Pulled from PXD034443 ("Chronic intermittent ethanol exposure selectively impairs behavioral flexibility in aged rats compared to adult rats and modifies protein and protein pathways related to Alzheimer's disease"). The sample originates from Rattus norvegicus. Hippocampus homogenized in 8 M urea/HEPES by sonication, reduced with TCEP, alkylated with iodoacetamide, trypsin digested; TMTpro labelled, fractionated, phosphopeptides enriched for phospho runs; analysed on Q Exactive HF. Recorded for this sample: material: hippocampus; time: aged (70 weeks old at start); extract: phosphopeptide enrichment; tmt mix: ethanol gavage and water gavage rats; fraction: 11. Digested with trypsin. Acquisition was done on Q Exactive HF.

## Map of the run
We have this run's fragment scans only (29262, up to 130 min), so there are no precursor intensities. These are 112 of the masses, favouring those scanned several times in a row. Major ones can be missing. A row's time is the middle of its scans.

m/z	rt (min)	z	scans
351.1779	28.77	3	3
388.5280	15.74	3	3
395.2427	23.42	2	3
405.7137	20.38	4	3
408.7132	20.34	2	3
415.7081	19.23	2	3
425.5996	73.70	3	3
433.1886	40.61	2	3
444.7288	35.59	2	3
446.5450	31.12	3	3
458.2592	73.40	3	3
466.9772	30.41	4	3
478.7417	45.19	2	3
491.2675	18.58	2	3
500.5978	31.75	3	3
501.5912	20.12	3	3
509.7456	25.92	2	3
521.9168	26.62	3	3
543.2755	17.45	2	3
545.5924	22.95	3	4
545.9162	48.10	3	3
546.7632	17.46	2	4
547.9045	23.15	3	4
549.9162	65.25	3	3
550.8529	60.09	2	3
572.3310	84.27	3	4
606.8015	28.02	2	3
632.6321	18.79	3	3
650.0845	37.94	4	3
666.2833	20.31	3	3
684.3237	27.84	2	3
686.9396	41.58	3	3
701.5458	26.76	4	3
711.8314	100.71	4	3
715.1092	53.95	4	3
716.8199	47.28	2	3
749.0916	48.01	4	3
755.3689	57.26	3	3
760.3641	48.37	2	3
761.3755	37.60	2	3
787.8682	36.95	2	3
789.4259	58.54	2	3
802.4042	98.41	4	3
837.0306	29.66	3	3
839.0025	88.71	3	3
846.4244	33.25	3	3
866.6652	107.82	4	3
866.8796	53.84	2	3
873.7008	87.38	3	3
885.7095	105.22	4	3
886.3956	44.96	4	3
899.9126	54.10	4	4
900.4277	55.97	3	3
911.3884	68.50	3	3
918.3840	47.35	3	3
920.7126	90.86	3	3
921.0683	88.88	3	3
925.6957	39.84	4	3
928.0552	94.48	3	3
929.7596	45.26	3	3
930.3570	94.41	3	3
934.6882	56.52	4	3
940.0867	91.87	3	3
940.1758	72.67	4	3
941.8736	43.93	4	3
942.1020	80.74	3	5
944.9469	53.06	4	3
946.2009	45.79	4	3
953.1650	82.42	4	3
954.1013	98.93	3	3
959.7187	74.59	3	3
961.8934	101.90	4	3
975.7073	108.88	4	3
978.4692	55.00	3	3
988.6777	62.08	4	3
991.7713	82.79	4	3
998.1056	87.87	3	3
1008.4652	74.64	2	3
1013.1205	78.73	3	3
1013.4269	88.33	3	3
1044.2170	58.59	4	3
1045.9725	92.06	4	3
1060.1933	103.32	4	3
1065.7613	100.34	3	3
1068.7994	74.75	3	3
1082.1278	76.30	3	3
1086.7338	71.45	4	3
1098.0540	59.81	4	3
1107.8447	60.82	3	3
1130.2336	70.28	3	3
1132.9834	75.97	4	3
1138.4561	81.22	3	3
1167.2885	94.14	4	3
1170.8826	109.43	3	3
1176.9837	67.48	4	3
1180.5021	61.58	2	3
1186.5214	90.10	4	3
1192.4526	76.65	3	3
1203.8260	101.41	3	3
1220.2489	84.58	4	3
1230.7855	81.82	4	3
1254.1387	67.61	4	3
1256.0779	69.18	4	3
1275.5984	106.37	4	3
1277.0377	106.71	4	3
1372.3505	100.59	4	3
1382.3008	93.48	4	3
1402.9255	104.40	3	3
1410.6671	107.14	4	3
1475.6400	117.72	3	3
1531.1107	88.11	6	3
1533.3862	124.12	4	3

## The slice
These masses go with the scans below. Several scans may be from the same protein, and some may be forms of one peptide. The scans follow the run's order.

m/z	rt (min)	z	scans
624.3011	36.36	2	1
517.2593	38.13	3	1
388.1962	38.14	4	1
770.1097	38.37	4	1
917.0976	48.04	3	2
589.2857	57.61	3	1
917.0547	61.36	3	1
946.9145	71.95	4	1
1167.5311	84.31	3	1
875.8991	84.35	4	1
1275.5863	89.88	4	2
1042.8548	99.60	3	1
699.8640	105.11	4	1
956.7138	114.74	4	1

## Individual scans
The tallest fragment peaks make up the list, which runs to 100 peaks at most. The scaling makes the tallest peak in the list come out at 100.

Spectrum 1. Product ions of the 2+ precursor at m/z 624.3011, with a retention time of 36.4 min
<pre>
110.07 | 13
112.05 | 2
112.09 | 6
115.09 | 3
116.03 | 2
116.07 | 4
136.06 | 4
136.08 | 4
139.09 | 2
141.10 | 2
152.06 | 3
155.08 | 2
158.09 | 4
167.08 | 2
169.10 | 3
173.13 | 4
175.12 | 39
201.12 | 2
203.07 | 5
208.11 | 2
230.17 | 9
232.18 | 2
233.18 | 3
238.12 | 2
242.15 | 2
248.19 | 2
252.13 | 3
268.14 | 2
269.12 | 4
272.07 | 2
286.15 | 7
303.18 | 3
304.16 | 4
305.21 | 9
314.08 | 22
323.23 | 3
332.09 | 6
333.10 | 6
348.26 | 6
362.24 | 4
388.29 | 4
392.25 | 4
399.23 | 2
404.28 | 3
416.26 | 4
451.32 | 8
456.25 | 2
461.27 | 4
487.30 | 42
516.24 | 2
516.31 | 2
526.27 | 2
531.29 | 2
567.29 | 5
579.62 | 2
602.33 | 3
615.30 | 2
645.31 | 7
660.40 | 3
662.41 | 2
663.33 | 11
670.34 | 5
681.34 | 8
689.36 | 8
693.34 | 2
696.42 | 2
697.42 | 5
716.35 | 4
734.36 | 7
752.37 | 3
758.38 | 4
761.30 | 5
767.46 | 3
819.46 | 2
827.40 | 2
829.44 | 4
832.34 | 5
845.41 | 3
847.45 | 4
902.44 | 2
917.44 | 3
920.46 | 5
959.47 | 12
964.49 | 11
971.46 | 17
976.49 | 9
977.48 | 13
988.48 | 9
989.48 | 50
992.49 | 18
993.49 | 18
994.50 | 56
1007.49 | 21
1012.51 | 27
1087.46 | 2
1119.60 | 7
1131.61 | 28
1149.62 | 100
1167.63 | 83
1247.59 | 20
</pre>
Peaks accounted for: 175.12 (y1), 303.18 (y2), 416.26 (y3), 487.30 (y4), 602.33 (y5), 689.36 (y6), 392.25 (b1), 761.30 (b4), 832.34 (b5), 158.09 (y1-17), 286.15 (y2-17), 399.23 (y3-17), 758.38 (y7-98), 461.27 (b2-98), 663.33 (b4-98), 734.36 (b5-98), 847.45 (b6-98), 615.30 (prec-18^2), 1247.59 (prec), 112.09 (imm R-17), 305.21 (cleaved tag)
Proposed peptides: {"(tmtpro)-SS(ph)SDALQR": 0.95}
From: Serine incorporator 5 (Serinc5, Q63175)

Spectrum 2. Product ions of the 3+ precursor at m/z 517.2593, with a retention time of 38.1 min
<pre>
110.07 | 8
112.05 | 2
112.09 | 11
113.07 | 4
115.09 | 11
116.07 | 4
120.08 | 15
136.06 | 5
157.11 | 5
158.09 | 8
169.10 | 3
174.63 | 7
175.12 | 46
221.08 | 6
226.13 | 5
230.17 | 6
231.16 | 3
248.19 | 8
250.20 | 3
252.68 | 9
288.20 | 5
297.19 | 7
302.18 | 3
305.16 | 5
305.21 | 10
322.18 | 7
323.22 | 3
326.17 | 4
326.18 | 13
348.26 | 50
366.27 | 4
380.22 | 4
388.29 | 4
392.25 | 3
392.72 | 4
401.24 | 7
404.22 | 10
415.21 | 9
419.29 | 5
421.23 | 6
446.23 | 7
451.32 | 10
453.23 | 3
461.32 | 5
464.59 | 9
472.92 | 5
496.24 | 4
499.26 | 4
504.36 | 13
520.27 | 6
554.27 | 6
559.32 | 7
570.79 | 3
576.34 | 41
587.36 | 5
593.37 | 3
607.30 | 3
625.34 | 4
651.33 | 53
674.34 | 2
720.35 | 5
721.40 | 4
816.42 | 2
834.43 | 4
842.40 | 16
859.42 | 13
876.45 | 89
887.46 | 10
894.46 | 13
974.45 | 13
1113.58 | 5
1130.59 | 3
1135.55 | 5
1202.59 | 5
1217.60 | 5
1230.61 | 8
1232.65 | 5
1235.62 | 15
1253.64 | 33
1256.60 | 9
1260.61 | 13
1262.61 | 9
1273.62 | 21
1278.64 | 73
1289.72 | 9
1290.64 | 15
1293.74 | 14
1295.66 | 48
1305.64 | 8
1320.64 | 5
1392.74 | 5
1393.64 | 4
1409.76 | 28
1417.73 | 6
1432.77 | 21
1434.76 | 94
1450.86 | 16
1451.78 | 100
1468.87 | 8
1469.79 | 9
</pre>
Peaks accounted for: 175.12 (y1), 322.18 (y2), 453.23 (y3), 554.27 (y4), 651.33 (y5), 326.17 (y5^2), 404.22 (y6^2), 461.32 (b1), 231.16 (b1^2), 576.34 (b2), 157.11 (y1-18), 158.09 (y1-17), 305.16 (y2-17), 876.45 (y7-98), 496.24 (y8-98^2), 559.32 (b2-17), 401.24 (b4-98^2), 112.09 (imm R-17), 120.08 (imm F), 305.21 (cleaved tag)
Proposed peptides: {"(tmtpro)-RDS(ph)RPTMFR": 0.99}
From: Lipopolysaccharide-responsive and beige-like anchor protein (Lrba, A0A0G2JYR4)

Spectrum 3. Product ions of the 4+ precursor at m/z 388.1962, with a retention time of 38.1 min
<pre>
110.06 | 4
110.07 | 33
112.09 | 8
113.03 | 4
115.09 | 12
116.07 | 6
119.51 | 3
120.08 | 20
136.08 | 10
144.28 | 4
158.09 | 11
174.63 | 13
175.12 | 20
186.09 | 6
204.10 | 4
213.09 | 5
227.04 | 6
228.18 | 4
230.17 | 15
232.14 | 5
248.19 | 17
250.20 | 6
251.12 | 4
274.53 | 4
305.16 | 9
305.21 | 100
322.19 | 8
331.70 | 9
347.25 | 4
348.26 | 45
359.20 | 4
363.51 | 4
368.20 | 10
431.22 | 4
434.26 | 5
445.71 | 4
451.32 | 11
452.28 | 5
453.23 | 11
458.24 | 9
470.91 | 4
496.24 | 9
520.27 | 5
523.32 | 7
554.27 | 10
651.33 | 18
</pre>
Same neutral mass as scan 2, in a different charge state and at about the same time. Shared peaks include scan 2's y1, y2, y3, y4 and y5.
Peaks accounted for: 175.12 (y1), 322.19 (y2), 453.23 (y3), 554.27 (y4), 651.33 (y5), 158.09 (y1-17), 305.16 (y2-17), 496.24 (y8-98^2), 112.09 (imm R-17), 120.08 (imm F), 305.21 (cleaved tag)
Proposed peptides: {"(tmtpro)-RDS(ph)RPTMFR": 0.99}
From: Lipopolysaccharide-responsive and beige-like anchor protein (Lrba, A0A0G2JYR4)

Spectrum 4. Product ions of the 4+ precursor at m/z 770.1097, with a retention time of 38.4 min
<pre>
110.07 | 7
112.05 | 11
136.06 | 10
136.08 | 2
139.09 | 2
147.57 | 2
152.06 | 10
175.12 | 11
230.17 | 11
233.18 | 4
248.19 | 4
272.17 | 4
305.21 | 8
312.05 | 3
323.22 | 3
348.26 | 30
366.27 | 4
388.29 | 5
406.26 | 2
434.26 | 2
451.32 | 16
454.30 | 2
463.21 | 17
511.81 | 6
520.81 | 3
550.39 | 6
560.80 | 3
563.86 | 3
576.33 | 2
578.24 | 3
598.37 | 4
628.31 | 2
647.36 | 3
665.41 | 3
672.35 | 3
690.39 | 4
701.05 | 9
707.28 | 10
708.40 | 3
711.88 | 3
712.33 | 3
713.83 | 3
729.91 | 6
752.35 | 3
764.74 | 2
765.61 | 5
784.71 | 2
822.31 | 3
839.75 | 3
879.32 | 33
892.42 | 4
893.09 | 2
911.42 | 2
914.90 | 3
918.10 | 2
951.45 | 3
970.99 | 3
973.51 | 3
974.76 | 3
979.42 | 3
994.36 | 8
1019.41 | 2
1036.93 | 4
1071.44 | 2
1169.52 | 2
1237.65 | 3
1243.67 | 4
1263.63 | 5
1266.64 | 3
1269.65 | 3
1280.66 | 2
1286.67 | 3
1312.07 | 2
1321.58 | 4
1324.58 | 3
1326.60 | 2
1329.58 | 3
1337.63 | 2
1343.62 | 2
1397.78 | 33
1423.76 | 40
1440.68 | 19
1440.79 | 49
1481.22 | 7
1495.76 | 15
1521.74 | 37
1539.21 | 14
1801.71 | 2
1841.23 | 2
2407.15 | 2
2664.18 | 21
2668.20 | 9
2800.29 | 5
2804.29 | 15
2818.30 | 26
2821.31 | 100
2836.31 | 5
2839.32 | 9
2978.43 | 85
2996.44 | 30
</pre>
Peaks accounted for: 175.12 (y1), 463.21 (y3), 578.24 (y4), 707.28 (y5), 822.31 (y6), 879.32 (y7), 994.36 (y8), 713.83 (y9^2), 914.90 (y13^2), 979.42 (y14^2), 1036.93 (y15^2), 406.26 (b1), 560.80 (b4^2), 1071.44 (y16-98^2), 454.30 (b3-98^2), 511.81 (b4-98^2), 576.33 (b5-98^2), 765.61 (prec-18^4), 1539.21 (prec^2), 305.21 (cleaved tag)
Proposed peptides: {"(tmtpro)-TK(tmtpro)S(ph)DESGEEK(tmtpro)N(deam)GDEDC(cam)QR": 0.90}
From: La ribonucleoprotein 1, translational regulator (Larp1, A0A8I6GJC3)

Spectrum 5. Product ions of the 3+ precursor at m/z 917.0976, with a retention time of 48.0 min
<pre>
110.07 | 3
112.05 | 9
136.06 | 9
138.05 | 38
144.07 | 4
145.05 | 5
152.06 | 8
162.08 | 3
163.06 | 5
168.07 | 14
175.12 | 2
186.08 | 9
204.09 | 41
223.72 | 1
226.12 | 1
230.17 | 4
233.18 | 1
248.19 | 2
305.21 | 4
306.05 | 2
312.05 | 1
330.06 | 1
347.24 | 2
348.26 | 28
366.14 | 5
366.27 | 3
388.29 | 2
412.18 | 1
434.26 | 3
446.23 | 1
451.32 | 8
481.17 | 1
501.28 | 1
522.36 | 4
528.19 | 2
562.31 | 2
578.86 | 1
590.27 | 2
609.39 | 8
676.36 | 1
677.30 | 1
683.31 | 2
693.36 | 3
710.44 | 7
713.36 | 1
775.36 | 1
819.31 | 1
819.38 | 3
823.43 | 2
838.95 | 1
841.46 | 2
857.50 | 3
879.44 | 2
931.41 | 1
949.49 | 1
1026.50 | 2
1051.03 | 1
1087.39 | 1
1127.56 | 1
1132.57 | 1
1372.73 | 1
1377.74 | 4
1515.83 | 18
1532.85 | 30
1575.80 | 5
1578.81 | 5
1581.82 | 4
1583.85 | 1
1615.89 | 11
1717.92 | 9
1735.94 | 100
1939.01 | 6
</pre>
Peaks accounted for: 451.32 (y1), 522.36 (y2), 609.39 (y3), 710.44 (y4), 857.50 (y5), 434.26 (b1), 562.31 (b2), 676.36 (b3), 823.43 (b4), 138.05 (oxonium HexNAc fragment), 144.07 (oxonium HexNAc fragment), 168.07 (oxonium HexNAc-2H2O), 186.08 (oxonium HexNAc-H2O), 204.09 (oxonium HexNAc), 366.14 (oxonium HexHexNAc), 528.19 (oxonium Hex2HexNAc), 1051.03 (Y3^2), 1532.85 (Y0), 1735.94 (Y1), 1939.01 (Y2), 305.21 (cleaved tag)
Proposed peptides: {"(tmtpro)-EQN(HexNAc2Hex5)FTSAK(tmtpro)": 0.90}
From: Leukocyte surface antigen CD47 (Cd47, P97829)

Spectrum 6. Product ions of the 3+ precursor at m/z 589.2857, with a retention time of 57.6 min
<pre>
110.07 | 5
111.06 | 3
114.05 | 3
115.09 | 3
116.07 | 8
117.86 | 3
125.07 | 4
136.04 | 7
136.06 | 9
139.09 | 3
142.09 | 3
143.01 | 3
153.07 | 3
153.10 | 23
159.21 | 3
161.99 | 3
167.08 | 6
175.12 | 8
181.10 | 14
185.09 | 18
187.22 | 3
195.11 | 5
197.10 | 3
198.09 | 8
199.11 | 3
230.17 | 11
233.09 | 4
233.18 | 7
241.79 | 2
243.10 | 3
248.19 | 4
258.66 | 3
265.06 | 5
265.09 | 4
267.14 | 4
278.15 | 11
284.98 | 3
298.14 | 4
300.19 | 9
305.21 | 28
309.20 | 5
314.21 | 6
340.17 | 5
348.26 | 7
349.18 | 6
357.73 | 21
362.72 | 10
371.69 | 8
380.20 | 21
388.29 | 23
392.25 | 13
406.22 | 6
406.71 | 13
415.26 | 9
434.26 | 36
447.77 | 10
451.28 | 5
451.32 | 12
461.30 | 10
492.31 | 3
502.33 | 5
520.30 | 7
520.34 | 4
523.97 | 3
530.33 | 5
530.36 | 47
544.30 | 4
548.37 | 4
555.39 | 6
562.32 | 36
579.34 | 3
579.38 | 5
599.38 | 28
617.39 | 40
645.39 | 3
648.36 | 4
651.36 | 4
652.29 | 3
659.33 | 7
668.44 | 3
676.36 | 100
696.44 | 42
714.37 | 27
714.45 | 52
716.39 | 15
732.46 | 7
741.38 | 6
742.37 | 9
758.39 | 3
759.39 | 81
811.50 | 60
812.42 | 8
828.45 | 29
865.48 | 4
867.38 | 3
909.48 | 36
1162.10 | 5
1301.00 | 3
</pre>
Peaks accounted for: 116.07 (y1), 812.42 (y4), 406.71 (y4^2), 909.48 (y5), 434.26 (b1), 562.32 (b2), 676.36 (b3), 185.09 (y2-98), 265.06 (y2-18), 617.39 (y3-98), 309.20 (y3-98^2), 349.18 (y3-18^2), 714.45 (y4-98), 357.73 (y4-98^2), 811.50 (y5-98), 544.30 (b2-18), 659.33 (b3-17), 759.39 (b4-98), 648.36 (a3), 195.11 (int PP), 530.36 (int PK(tmtpro)), 305.21 (cleaved tag)
Proposed peptides: {"(tmtpro)-EQNT(ph)PPK(tmtpro)S(ph)P": 0.99}
From: La ribonucleoprotein 4B (Larp4b, A0A8I6AUI4)

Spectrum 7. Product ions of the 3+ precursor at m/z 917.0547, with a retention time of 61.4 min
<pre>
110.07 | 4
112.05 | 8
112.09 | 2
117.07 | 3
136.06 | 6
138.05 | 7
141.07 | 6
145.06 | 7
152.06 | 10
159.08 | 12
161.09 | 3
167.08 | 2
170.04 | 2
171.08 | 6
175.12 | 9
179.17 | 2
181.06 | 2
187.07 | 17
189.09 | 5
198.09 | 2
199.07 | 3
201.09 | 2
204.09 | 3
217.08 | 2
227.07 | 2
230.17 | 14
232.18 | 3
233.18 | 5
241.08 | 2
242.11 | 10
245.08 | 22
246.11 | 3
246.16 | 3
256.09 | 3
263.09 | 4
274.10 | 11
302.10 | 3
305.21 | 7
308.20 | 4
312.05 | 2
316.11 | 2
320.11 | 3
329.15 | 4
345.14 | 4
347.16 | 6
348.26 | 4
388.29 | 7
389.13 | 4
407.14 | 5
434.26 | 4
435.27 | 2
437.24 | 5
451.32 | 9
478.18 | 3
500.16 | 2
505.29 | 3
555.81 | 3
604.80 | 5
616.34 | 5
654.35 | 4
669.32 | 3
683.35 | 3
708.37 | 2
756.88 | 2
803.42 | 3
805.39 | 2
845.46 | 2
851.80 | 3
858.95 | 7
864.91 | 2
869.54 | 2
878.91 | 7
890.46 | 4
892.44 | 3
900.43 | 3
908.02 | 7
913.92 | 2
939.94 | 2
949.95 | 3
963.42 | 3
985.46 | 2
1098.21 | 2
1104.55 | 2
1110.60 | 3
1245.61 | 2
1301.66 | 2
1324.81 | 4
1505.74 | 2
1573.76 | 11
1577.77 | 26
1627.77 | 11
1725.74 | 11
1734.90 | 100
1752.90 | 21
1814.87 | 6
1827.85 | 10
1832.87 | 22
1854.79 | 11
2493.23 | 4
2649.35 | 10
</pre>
Peaks accounted for: none
Proposed peptides: no peptide assigned

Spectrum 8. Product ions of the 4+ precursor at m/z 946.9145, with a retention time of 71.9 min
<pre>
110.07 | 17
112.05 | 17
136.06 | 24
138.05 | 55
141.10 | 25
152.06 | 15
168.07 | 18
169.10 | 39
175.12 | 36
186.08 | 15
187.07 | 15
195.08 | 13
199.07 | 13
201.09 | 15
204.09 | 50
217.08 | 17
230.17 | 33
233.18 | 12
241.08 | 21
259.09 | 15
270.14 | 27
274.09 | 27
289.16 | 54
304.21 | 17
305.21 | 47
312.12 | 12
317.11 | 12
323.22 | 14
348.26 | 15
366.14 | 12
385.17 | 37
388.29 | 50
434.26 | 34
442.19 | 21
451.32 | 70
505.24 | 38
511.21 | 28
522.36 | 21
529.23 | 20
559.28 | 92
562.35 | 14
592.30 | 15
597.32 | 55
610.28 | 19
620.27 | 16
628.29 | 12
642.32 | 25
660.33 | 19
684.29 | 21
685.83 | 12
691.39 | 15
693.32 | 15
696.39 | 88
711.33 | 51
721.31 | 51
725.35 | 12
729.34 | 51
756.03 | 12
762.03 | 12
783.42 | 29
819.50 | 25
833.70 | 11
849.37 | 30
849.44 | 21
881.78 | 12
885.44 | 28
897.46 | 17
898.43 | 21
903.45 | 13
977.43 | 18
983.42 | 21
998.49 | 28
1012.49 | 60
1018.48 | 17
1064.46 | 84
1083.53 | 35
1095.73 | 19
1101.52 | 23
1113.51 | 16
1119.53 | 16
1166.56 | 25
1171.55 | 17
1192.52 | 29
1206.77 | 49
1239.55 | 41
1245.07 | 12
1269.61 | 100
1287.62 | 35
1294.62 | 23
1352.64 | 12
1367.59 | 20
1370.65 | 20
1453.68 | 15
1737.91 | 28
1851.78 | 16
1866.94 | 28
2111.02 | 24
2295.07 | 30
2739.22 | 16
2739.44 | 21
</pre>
Peaks accounted for: 175.12 (y1), 289.16 (y3), 505.24 (y5), 620.27 (y6), 721.31 (y7), 849.37 (y8), 977.43 (y9), 1064.46 (y10), 1192.52 (y11), 1737.91 (y13), 1866.94 (y14), 998.49 (y15^2), 2111.02 (y16), 434.26 (b1), 597.32 (b2), 696.39 (b3), 783.42 (b4), 897.46 (b5), 1012.49 (b6), 1083.53 (b7), 2295.07 (y18-98), 1166.56 (b8-98), 1294.62 (b9-98), 317.11 (int SND), 691.39 (int EEK(tmtpro)), 305.21 (cleaved tag)
Proposed peptides: {"(tmtpro)-EYVSNDAT(ph)QS(ph)DDEEK(tmtpro)LQSQQTDTDGGR": 0.99}
From: WD repeat-containing protein 44 (Wdr44, Q9R037)

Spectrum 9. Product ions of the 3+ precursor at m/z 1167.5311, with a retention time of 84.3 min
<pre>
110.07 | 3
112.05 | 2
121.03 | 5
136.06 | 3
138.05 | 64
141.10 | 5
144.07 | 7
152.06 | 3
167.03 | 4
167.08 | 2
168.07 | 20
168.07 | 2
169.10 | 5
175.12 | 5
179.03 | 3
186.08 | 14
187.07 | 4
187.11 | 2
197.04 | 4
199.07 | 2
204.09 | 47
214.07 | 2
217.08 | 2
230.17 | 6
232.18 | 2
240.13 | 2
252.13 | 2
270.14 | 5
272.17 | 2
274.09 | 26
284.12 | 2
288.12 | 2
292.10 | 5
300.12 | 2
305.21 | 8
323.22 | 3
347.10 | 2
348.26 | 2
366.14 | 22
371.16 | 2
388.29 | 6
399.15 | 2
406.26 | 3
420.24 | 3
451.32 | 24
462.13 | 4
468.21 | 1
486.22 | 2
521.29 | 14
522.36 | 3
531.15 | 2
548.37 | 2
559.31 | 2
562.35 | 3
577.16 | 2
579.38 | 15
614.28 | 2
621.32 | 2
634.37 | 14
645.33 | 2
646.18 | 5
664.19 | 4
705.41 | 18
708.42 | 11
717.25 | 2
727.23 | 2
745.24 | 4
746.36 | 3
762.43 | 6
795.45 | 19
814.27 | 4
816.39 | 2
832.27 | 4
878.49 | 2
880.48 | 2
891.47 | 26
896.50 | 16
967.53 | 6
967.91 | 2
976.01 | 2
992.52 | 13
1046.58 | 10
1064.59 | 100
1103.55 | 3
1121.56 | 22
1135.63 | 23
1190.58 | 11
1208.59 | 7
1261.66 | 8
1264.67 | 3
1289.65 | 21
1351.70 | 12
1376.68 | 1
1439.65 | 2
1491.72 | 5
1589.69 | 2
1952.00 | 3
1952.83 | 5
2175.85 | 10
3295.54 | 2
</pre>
Peaks accounted for: 451.32 (y1), 579.38 (y2), 708.42 (y3), 795.45 (y4), 896.50 (y5), 967.53 (y6), 1064.59 (y7), 1135.63 (y8), 1264.67 (y9), 1351.70 (y10), 406.26 (b1), 521.29 (b2), 634.37 (b3), 705.41 (b4), 762.43 (b5), 891.47 (b6), 992.52 (b7), 1121.56 (b8), 1208.59 (b9), 1589.69 (b12), 562.35 (y2-17), 878.49 (y5-18), 1046.58 (y7-18), 559.31 (y8-18^2), 1103.55 (b8-18), 1190.58 (b9-18), 1289.65 (b10-18), 1376.68 (b11-98), 1491.72 (b12-98), 1952.83 (b16-98), 141.10 (int AP-28), 169.10 (int AP), 187.07 (int GE), 187.11 (int SV), 199.07 (int ES-18), 217.08 (int ES), 240.13 (int APA), 252.13 (int PAT-18), 270.14 (int PAT), 288.12 (int GET), 347.10 (int DC(cam)A), 462.13 (int DC(cam)AD), 486.22 (int PATSE), 614.28 (int PATSEQ), 305.21 (cleaved tag)
Proposed peptides: {"(tmtpro)-TDIAGETESVS(ph)DC(cam)ADDVSEAPATSEQK(tmtpro)": 0.65, "(tmtpro)-TDIAGETES(ph)VSDC(cam)ADDVSEAPATSEQK(tmtpro)": 0.35}
Same sequence; the site is what is uncertain.
From: Lipopolysaccharide-responsive and beige-like anchor protein (Lrba, A0A0G2JYR4)

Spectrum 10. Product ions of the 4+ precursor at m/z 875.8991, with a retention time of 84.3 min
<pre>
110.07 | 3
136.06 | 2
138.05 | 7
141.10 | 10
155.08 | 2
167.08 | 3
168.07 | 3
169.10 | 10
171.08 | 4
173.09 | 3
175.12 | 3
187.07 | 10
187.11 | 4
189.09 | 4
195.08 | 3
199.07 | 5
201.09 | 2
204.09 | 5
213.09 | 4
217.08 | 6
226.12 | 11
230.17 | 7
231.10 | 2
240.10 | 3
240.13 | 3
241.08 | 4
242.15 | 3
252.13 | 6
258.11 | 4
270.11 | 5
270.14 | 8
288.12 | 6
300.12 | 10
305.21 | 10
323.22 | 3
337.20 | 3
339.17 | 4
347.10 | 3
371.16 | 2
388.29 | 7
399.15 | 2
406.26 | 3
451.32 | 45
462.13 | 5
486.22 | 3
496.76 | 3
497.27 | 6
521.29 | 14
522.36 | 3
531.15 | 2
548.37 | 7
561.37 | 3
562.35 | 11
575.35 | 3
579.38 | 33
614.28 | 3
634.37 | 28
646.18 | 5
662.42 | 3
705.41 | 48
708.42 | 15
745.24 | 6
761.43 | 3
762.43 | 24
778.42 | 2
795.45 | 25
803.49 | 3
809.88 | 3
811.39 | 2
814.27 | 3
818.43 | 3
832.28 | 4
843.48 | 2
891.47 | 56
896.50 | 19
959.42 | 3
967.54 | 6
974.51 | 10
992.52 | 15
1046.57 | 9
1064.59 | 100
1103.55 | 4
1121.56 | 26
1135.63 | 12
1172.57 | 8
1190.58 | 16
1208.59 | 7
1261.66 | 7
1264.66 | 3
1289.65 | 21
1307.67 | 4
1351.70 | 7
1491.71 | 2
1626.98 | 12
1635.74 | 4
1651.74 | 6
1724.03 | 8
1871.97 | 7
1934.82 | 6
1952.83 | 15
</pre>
Peaks accounted for: 451.32 (y1), 579.38 (y2), 708.42 (y3), 795.45 (y4), 896.50 (y5), 967.54 (y6), 1064.59 (y7), 1135.63 (y8), 1264.66 (y9), 1351.70 (y10), 406.26 (b1), 521.29 (b2), 634.37 (b3), 705.41 (b4), 762.43 (b5), 891.47 (b6), 992.52 (b7), 1121.56 (b8), 1208.59 (b9), 1307.67 (b10), 561.37 (y2-18), 562.35 (y2-17), 778.42 (y4-17), 1046.57 (y7-18), 974.51 (b7-18), 1103.55 (b8-18), 1190.58 (b9-18), 1289.65 (b10-18), 1491.71 (b12-98), 1651.74 (b13-98), 1952.83 (b16-98), 141.10 (int AP-28), 155.08 (int AT-18), 169.10 (int AP), 171.08 (int TS-18), 173.09 (int AT), 187.07 (int GE), 187.11 (int SV), 189.09 (int TS), 199.07 (int ES-18), 201.09 (int EA), 213.09 (int ET-18), 217.08 (int ES), 231.10 (int ET), 240.10 (int EQ-18), 240.13 (int APA), 242.15 (int IAG), 252.13 (int PAT-18), 258.11 (int EQ), 270.11 (int GET-18), 270.14 (int PAT), 288.12 (int GET), 347.10 (int DC(cam)A), 462.13 (int DC(cam)AD), 486.22 (int PATSE), 614.28 (int PATSEQ), 305.21 (cleaved tag)
Proposed peptides: {"(tmtpro)-TDIAGETESVS(ph)DC(cam)ADDVSEAPATSEQK(tmtpro)": 0.95}
From: Lipopolysaccharide-responsive and beige-like anchor protein (Lrba, A0A0G2JYR4)

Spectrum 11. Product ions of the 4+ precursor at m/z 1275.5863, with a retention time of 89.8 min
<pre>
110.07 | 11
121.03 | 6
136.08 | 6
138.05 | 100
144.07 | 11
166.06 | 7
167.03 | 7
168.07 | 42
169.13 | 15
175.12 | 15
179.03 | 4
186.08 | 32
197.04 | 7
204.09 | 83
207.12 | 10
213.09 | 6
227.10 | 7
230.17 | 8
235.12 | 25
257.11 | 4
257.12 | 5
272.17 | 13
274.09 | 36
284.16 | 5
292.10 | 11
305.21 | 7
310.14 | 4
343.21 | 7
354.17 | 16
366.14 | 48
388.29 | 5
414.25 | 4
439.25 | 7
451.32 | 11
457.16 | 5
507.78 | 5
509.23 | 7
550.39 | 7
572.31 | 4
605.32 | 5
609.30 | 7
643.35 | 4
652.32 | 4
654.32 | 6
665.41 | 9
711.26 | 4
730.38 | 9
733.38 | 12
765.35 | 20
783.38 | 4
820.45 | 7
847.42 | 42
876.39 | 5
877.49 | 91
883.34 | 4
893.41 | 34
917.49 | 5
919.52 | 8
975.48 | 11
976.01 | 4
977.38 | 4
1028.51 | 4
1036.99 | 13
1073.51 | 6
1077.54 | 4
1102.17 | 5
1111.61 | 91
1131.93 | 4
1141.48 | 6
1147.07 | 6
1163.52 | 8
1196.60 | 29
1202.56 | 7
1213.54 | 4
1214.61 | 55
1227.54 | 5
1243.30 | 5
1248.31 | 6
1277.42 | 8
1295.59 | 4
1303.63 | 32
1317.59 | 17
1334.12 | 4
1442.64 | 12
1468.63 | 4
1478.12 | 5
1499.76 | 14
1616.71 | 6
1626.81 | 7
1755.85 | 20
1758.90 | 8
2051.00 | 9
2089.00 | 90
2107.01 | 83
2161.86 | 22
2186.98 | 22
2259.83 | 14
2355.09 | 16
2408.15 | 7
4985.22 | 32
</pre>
Peaks accounted for: 451.32 (y1), 1077.54 (y15^2), 1334.12 (y19^2), 820.45 (b5), 919.52 (b6), 110.07 (imm H)
Proposed peptides: {"(tmtpro)-SSGRQVC(cam)SEN(deam)DQPFSHVPDQQQEPFLSDHLQC(cam)C(cam)LATC(cam)K(tmtpro)": 0.25, "(tmtpro)-TC(cam)VEFEHPHHLVNGGAVYTAVPQM(ox)DPLEC(cam)INC(cam)RNC(cam)RNNNR": 0.15, "(tmtpro)-SSGRQVC(cam)SENDQPFSHVPDQQQEPFLSDHLQC(cam)C(cam)LATC(cam)K(tmtpro) picked at isotope +1": 0.15, "(tmtpro)-SSGRQVC(cam)SENDQ(deam)PFSHVPDQQQEPFLSDHLQC(cam)C(cam)LATC(cam)K(tmtpro)": 0.05}
From: La ribonucleoprotein 4B (Larp4b, A0A8I6AUI4), if the peptide is right

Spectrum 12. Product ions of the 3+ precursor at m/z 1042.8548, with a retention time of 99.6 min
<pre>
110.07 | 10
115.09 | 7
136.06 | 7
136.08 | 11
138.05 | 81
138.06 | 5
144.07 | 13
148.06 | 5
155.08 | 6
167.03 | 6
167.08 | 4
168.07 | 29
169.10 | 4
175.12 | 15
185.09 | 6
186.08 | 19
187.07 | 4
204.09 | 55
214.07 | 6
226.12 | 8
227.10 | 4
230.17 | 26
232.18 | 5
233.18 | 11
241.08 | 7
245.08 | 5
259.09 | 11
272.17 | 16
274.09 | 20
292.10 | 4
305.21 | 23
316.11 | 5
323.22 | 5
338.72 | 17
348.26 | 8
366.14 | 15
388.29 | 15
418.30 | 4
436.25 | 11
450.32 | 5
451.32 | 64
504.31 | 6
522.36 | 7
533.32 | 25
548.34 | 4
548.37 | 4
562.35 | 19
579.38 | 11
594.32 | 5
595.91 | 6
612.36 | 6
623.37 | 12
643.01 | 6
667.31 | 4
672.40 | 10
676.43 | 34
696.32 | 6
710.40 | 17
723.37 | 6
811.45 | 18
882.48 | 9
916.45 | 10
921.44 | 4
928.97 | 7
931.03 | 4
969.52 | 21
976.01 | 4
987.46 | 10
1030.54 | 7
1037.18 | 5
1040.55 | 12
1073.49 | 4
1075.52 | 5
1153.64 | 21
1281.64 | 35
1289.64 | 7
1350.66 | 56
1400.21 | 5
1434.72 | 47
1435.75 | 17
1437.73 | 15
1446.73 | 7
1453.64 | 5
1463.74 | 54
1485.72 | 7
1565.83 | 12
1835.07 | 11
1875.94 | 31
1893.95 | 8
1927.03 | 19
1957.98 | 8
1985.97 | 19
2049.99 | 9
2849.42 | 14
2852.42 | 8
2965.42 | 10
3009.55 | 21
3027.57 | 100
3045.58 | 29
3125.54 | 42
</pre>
Peaks accounted for: 451.32 (y1), 623.37 (y3), 710.40 (y4), 811.45 (y5), 882.48 (y6), 969.52 (y7), 1040.55 (y8), 1153.64 (y9), 1565.83 (y13), 436.25 (b1), 594.32 (b3), 723.37 (b4), 1281.64 (b9), 987.46 (b15^2), 548.34 (y2-18), 1350.66 (b10-98), 1463.74 (b11-98), 921.44 (b14-17^2), 1875.94 (b15-98), 1030.54 (b17-98^2), 1289.64 (b23-98^2), 1037.18 (prec-17^3), 305.21 (cleaved tag)
Proposed peptides: {"(tmtpro)-MASESTVRDS(ph)LPSLDLASATSGDK(tmtpro)": 0.70, "(tmtpro)-MASES(ph)TVRDSLPSLDLASATSGDK(tmtpro)": 0.20}
Same sequence; the site is what is uncertain.
From: WD repeat-containing protein 44 (Wdr44, Q9R037)

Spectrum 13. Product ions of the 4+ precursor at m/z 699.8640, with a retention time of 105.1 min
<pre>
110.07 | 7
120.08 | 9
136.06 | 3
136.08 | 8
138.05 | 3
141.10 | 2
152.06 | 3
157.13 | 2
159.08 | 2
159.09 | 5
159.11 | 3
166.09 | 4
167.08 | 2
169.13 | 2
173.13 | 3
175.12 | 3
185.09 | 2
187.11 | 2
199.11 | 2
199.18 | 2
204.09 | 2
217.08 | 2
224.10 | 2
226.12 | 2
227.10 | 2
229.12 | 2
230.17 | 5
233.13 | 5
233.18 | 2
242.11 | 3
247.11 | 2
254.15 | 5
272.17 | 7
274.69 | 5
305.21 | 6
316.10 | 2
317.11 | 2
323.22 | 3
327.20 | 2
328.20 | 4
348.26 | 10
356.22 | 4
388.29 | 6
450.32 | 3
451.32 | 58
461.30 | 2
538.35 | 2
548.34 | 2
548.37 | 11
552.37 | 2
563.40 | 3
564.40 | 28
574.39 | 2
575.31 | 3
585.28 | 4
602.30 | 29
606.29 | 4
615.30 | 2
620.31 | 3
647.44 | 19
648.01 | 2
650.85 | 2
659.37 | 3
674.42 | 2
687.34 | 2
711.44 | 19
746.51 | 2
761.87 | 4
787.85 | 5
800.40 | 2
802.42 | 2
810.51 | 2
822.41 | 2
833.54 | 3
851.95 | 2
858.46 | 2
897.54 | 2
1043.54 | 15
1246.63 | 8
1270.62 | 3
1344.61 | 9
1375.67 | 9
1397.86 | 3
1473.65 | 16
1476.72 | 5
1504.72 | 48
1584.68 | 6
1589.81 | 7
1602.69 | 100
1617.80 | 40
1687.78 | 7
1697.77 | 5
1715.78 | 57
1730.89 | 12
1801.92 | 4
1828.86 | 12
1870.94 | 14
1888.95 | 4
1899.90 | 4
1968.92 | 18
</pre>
Peaks accounted for: 451.32 (y1), 564.40 (y2), 711.44 (y3), 356.22 (y3^2), 810.51 (y4), 897.54 (y5), 615.30 (b8^2), 1344.61 (b9), 1473.65 (b10), 1602.69 (b11), 1715.78 (b12), 1828.86 (b13), 1899.90 (b14), 647.44 (y3-64), 746.51 (y4-64), 833.54 (y5-64), 575.31 (b3-98), 606.29 (b8-18^2), 1246.63 (b9-98), 1375.67 (b10-98), 1504.72 (b11-98), 1584.68 (b11-18), 1617.80 (b12-98), 1697.77 (b12-18), 1730.89 (b13-98), 1801.92 (b14-98), 1888.95 (b15-98), 1968.92 (b15-18), 1687.78 (a12), 159.08 (int AS), 159.11 (int SV-28), 187.11 (int SV), 217.08 (int TD), 247.11 (int VM(ox)), 305.21 (cleaved tag)
Proposed peptides: {"(tmtpro)-SNS(ph)GRELTDEEILASVM(ox)IK(tmtpro)": 0.65, "(tmtpro)-SNSGRELT(ph)DEEILASVM(ox)IK(tmtpro)": 0.20, "(tmtpro)-S(ph)NSGRELTDEEILASVM(ox)IK(tmtpro)": 0.15}
Same sequence; the site is what is uncertain.
From: WD repeat-containing protein 44 (Wdr44, Q9R037)

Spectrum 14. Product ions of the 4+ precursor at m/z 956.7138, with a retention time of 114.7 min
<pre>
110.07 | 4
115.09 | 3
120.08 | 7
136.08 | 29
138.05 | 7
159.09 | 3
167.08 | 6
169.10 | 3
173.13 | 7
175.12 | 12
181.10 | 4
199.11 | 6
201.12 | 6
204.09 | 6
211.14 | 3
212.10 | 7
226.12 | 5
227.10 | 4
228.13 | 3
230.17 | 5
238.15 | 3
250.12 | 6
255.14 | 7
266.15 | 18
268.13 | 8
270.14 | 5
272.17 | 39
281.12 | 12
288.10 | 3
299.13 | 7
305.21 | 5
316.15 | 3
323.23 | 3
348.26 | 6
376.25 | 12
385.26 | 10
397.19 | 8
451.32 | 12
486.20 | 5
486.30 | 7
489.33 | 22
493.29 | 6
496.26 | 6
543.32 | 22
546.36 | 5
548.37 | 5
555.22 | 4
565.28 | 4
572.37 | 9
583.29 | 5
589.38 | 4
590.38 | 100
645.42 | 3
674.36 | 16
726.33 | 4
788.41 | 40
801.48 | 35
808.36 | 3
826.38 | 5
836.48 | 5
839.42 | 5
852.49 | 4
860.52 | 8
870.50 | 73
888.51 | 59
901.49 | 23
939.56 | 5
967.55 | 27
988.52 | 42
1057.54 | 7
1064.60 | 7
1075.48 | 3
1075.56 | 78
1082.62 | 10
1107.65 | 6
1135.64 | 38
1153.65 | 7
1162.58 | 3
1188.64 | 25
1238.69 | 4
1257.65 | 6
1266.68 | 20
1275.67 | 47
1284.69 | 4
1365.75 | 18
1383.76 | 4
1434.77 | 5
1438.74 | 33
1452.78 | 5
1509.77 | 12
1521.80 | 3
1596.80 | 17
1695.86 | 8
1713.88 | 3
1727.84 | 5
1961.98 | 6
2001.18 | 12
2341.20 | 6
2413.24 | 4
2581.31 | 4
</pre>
Peaks accounted for: 175.12 (y1), 272.17 (y2), 385.26 (y3), 486.30 (y4), 543.32 (y5), 674.36 (y6), 788.41 (y7), 901.49 (y8), 988.52 (y9), 1075.56 (y10), 1188.64 (y11), 1275.67 (y12), 1438.74 (y13), 1509.77 (y14), 1596.80 (y15), 1727.84 (y16), 376.25 (b1), 489.33 (b2), 590.38 (b3), 801.48 (b5), 888.51 (b6), 1082.62 (b8), 1153.65 (b9), 1284.69 (b10), 1383.76 (b11), 255.14 (y2-17), 1057.54 (y10-18), 1257.65 (y12-18), 572.37 (b3-18), 870.50 (b6-18), 967.55 (b7-18), 1064.60 (b8-18), 1135.64 (b9-18), 1266.68 (b10-18), 1365.75 (b11-18), 1452.78 (b12-18), 1713.88 (b15-98), 348.26 (a1), 860.52 (a6), 169.10 (int PA), 173.13 (int SL-28), 181.10 (int TP-18), 199.11 (int TP), 201.12 (int SL), 211.14 (int LP), 212.10 (int PN), 228.13 (int LN), 266.15 (int PPA), 281.12 (int PNS-18), 299.13 (int PNS), 397.19 (int PPAM), 496.26 (int PPAMV), 583.29 (int PPAMVS), 136.08 (imm Y), 305.21 (cleaved tag)
Proposed peptides: {"(tmtpro)-ALTPNSPPAMVSSSS(ph)PTSMSAYSLSSLNMGTLPR": 0.35, "(tmtpro)-ALTPNSPPAMVS(ph)SSSPTSMSAYSLSSLNMGTLPR": 0.25, "(tmtpro)-ALTPNSPPAMVSSS(ph)SPTSMSAYSLSSLNMGTLPR": 0.15, "(tmtpro)-ALTPNSPPAMVSS(ph)SSPTSMSAYSLSSLNMGTLPR": 0.15}
Same sequence; the site is what is uncertain.
From: Glutamate receptor-interacting protein 1 (Grip1, P97879)

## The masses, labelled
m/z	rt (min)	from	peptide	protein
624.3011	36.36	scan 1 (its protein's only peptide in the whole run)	(tmtpro)-SS(ph)SDALQR	Serinc5 (rests on one peptide)
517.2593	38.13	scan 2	(tmtpro)-RDS(ph)RPTMFR	Lrba
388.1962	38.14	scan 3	(tmtpro)-RDS(ph)RPTMFR	Lrba
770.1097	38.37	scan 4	(tmtpro)-TK(tmtpro)S(ph)DESGEEK(tmtpro)N(deam)GDEDC(cam)QR	Larp1
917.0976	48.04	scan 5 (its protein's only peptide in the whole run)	(tmtpro)-EQN(HexNAc2Hex5)FTSAK(tmtpro)	Cd47 (rests on one peptide)
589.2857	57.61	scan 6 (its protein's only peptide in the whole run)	(tmtpro)-EQNT(ph)PPK(tmtpro)S(ph)P	Larp4b (rests on one peptide)
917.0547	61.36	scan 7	unknown	-
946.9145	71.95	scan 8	(tmtpro)-EYVSNDAT(ph)QS(ph)DDEEK(tmtpro)LQSQQTDTDGGR	Wdr44
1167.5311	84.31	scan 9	(tmtpro)-TDIAGETESVS(ph)DC(cam)ADDVSEAPATSEQK(tmtpro) (site uncertain)	Lrba
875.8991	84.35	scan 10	(tmtpro)-TDIAGETESVS(ph)DC(cam)ADDVSEAPATSEQK(tmtpro)	Lrba
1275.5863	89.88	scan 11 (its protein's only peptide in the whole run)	(tmtpro)-SSGRQVC(cam)SEN(deam)DQPFSHVPDQQQEPFLSDHLQC(cam)C(cam)LATC(cam)K(tmtpro) (only a guess)	Larp4b, if the peptide is right (rests on one peptide)
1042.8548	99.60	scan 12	(tmtpro)-MASESTVRDS(ph)LPSLDLASATSGDK(tmtpro) (site uncertain)	Wdr44
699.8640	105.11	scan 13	(tmtpro)-SNS(ph)GRELTDEEILASVM(ox)IK(tmtpro) (site uncertain)	Wdr44
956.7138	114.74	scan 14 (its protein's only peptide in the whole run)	(tmtpro)-ALTPNSPPAMVSSSS(ph)PTSMSAYSLSSLNMGTLPR (site uncertain)	Grip1 (rests on one peptide)

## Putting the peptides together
- Scans 2, 3, 9 and 10: 2 peptides of Lipopolysaccharide-responsive and beige-like anchor protein (Lrba, A0A0G2JYR4). These scans cover residues 1235-1261 and 1318-1326 of its 2883 residues.
- Scans 8, 12 and 13: 3 peptides of WD repeat-containing protein 44 (Wdr44, Q9R037). These scans cover residues 283-306, 334-352 and 389-415 of its 908 residues.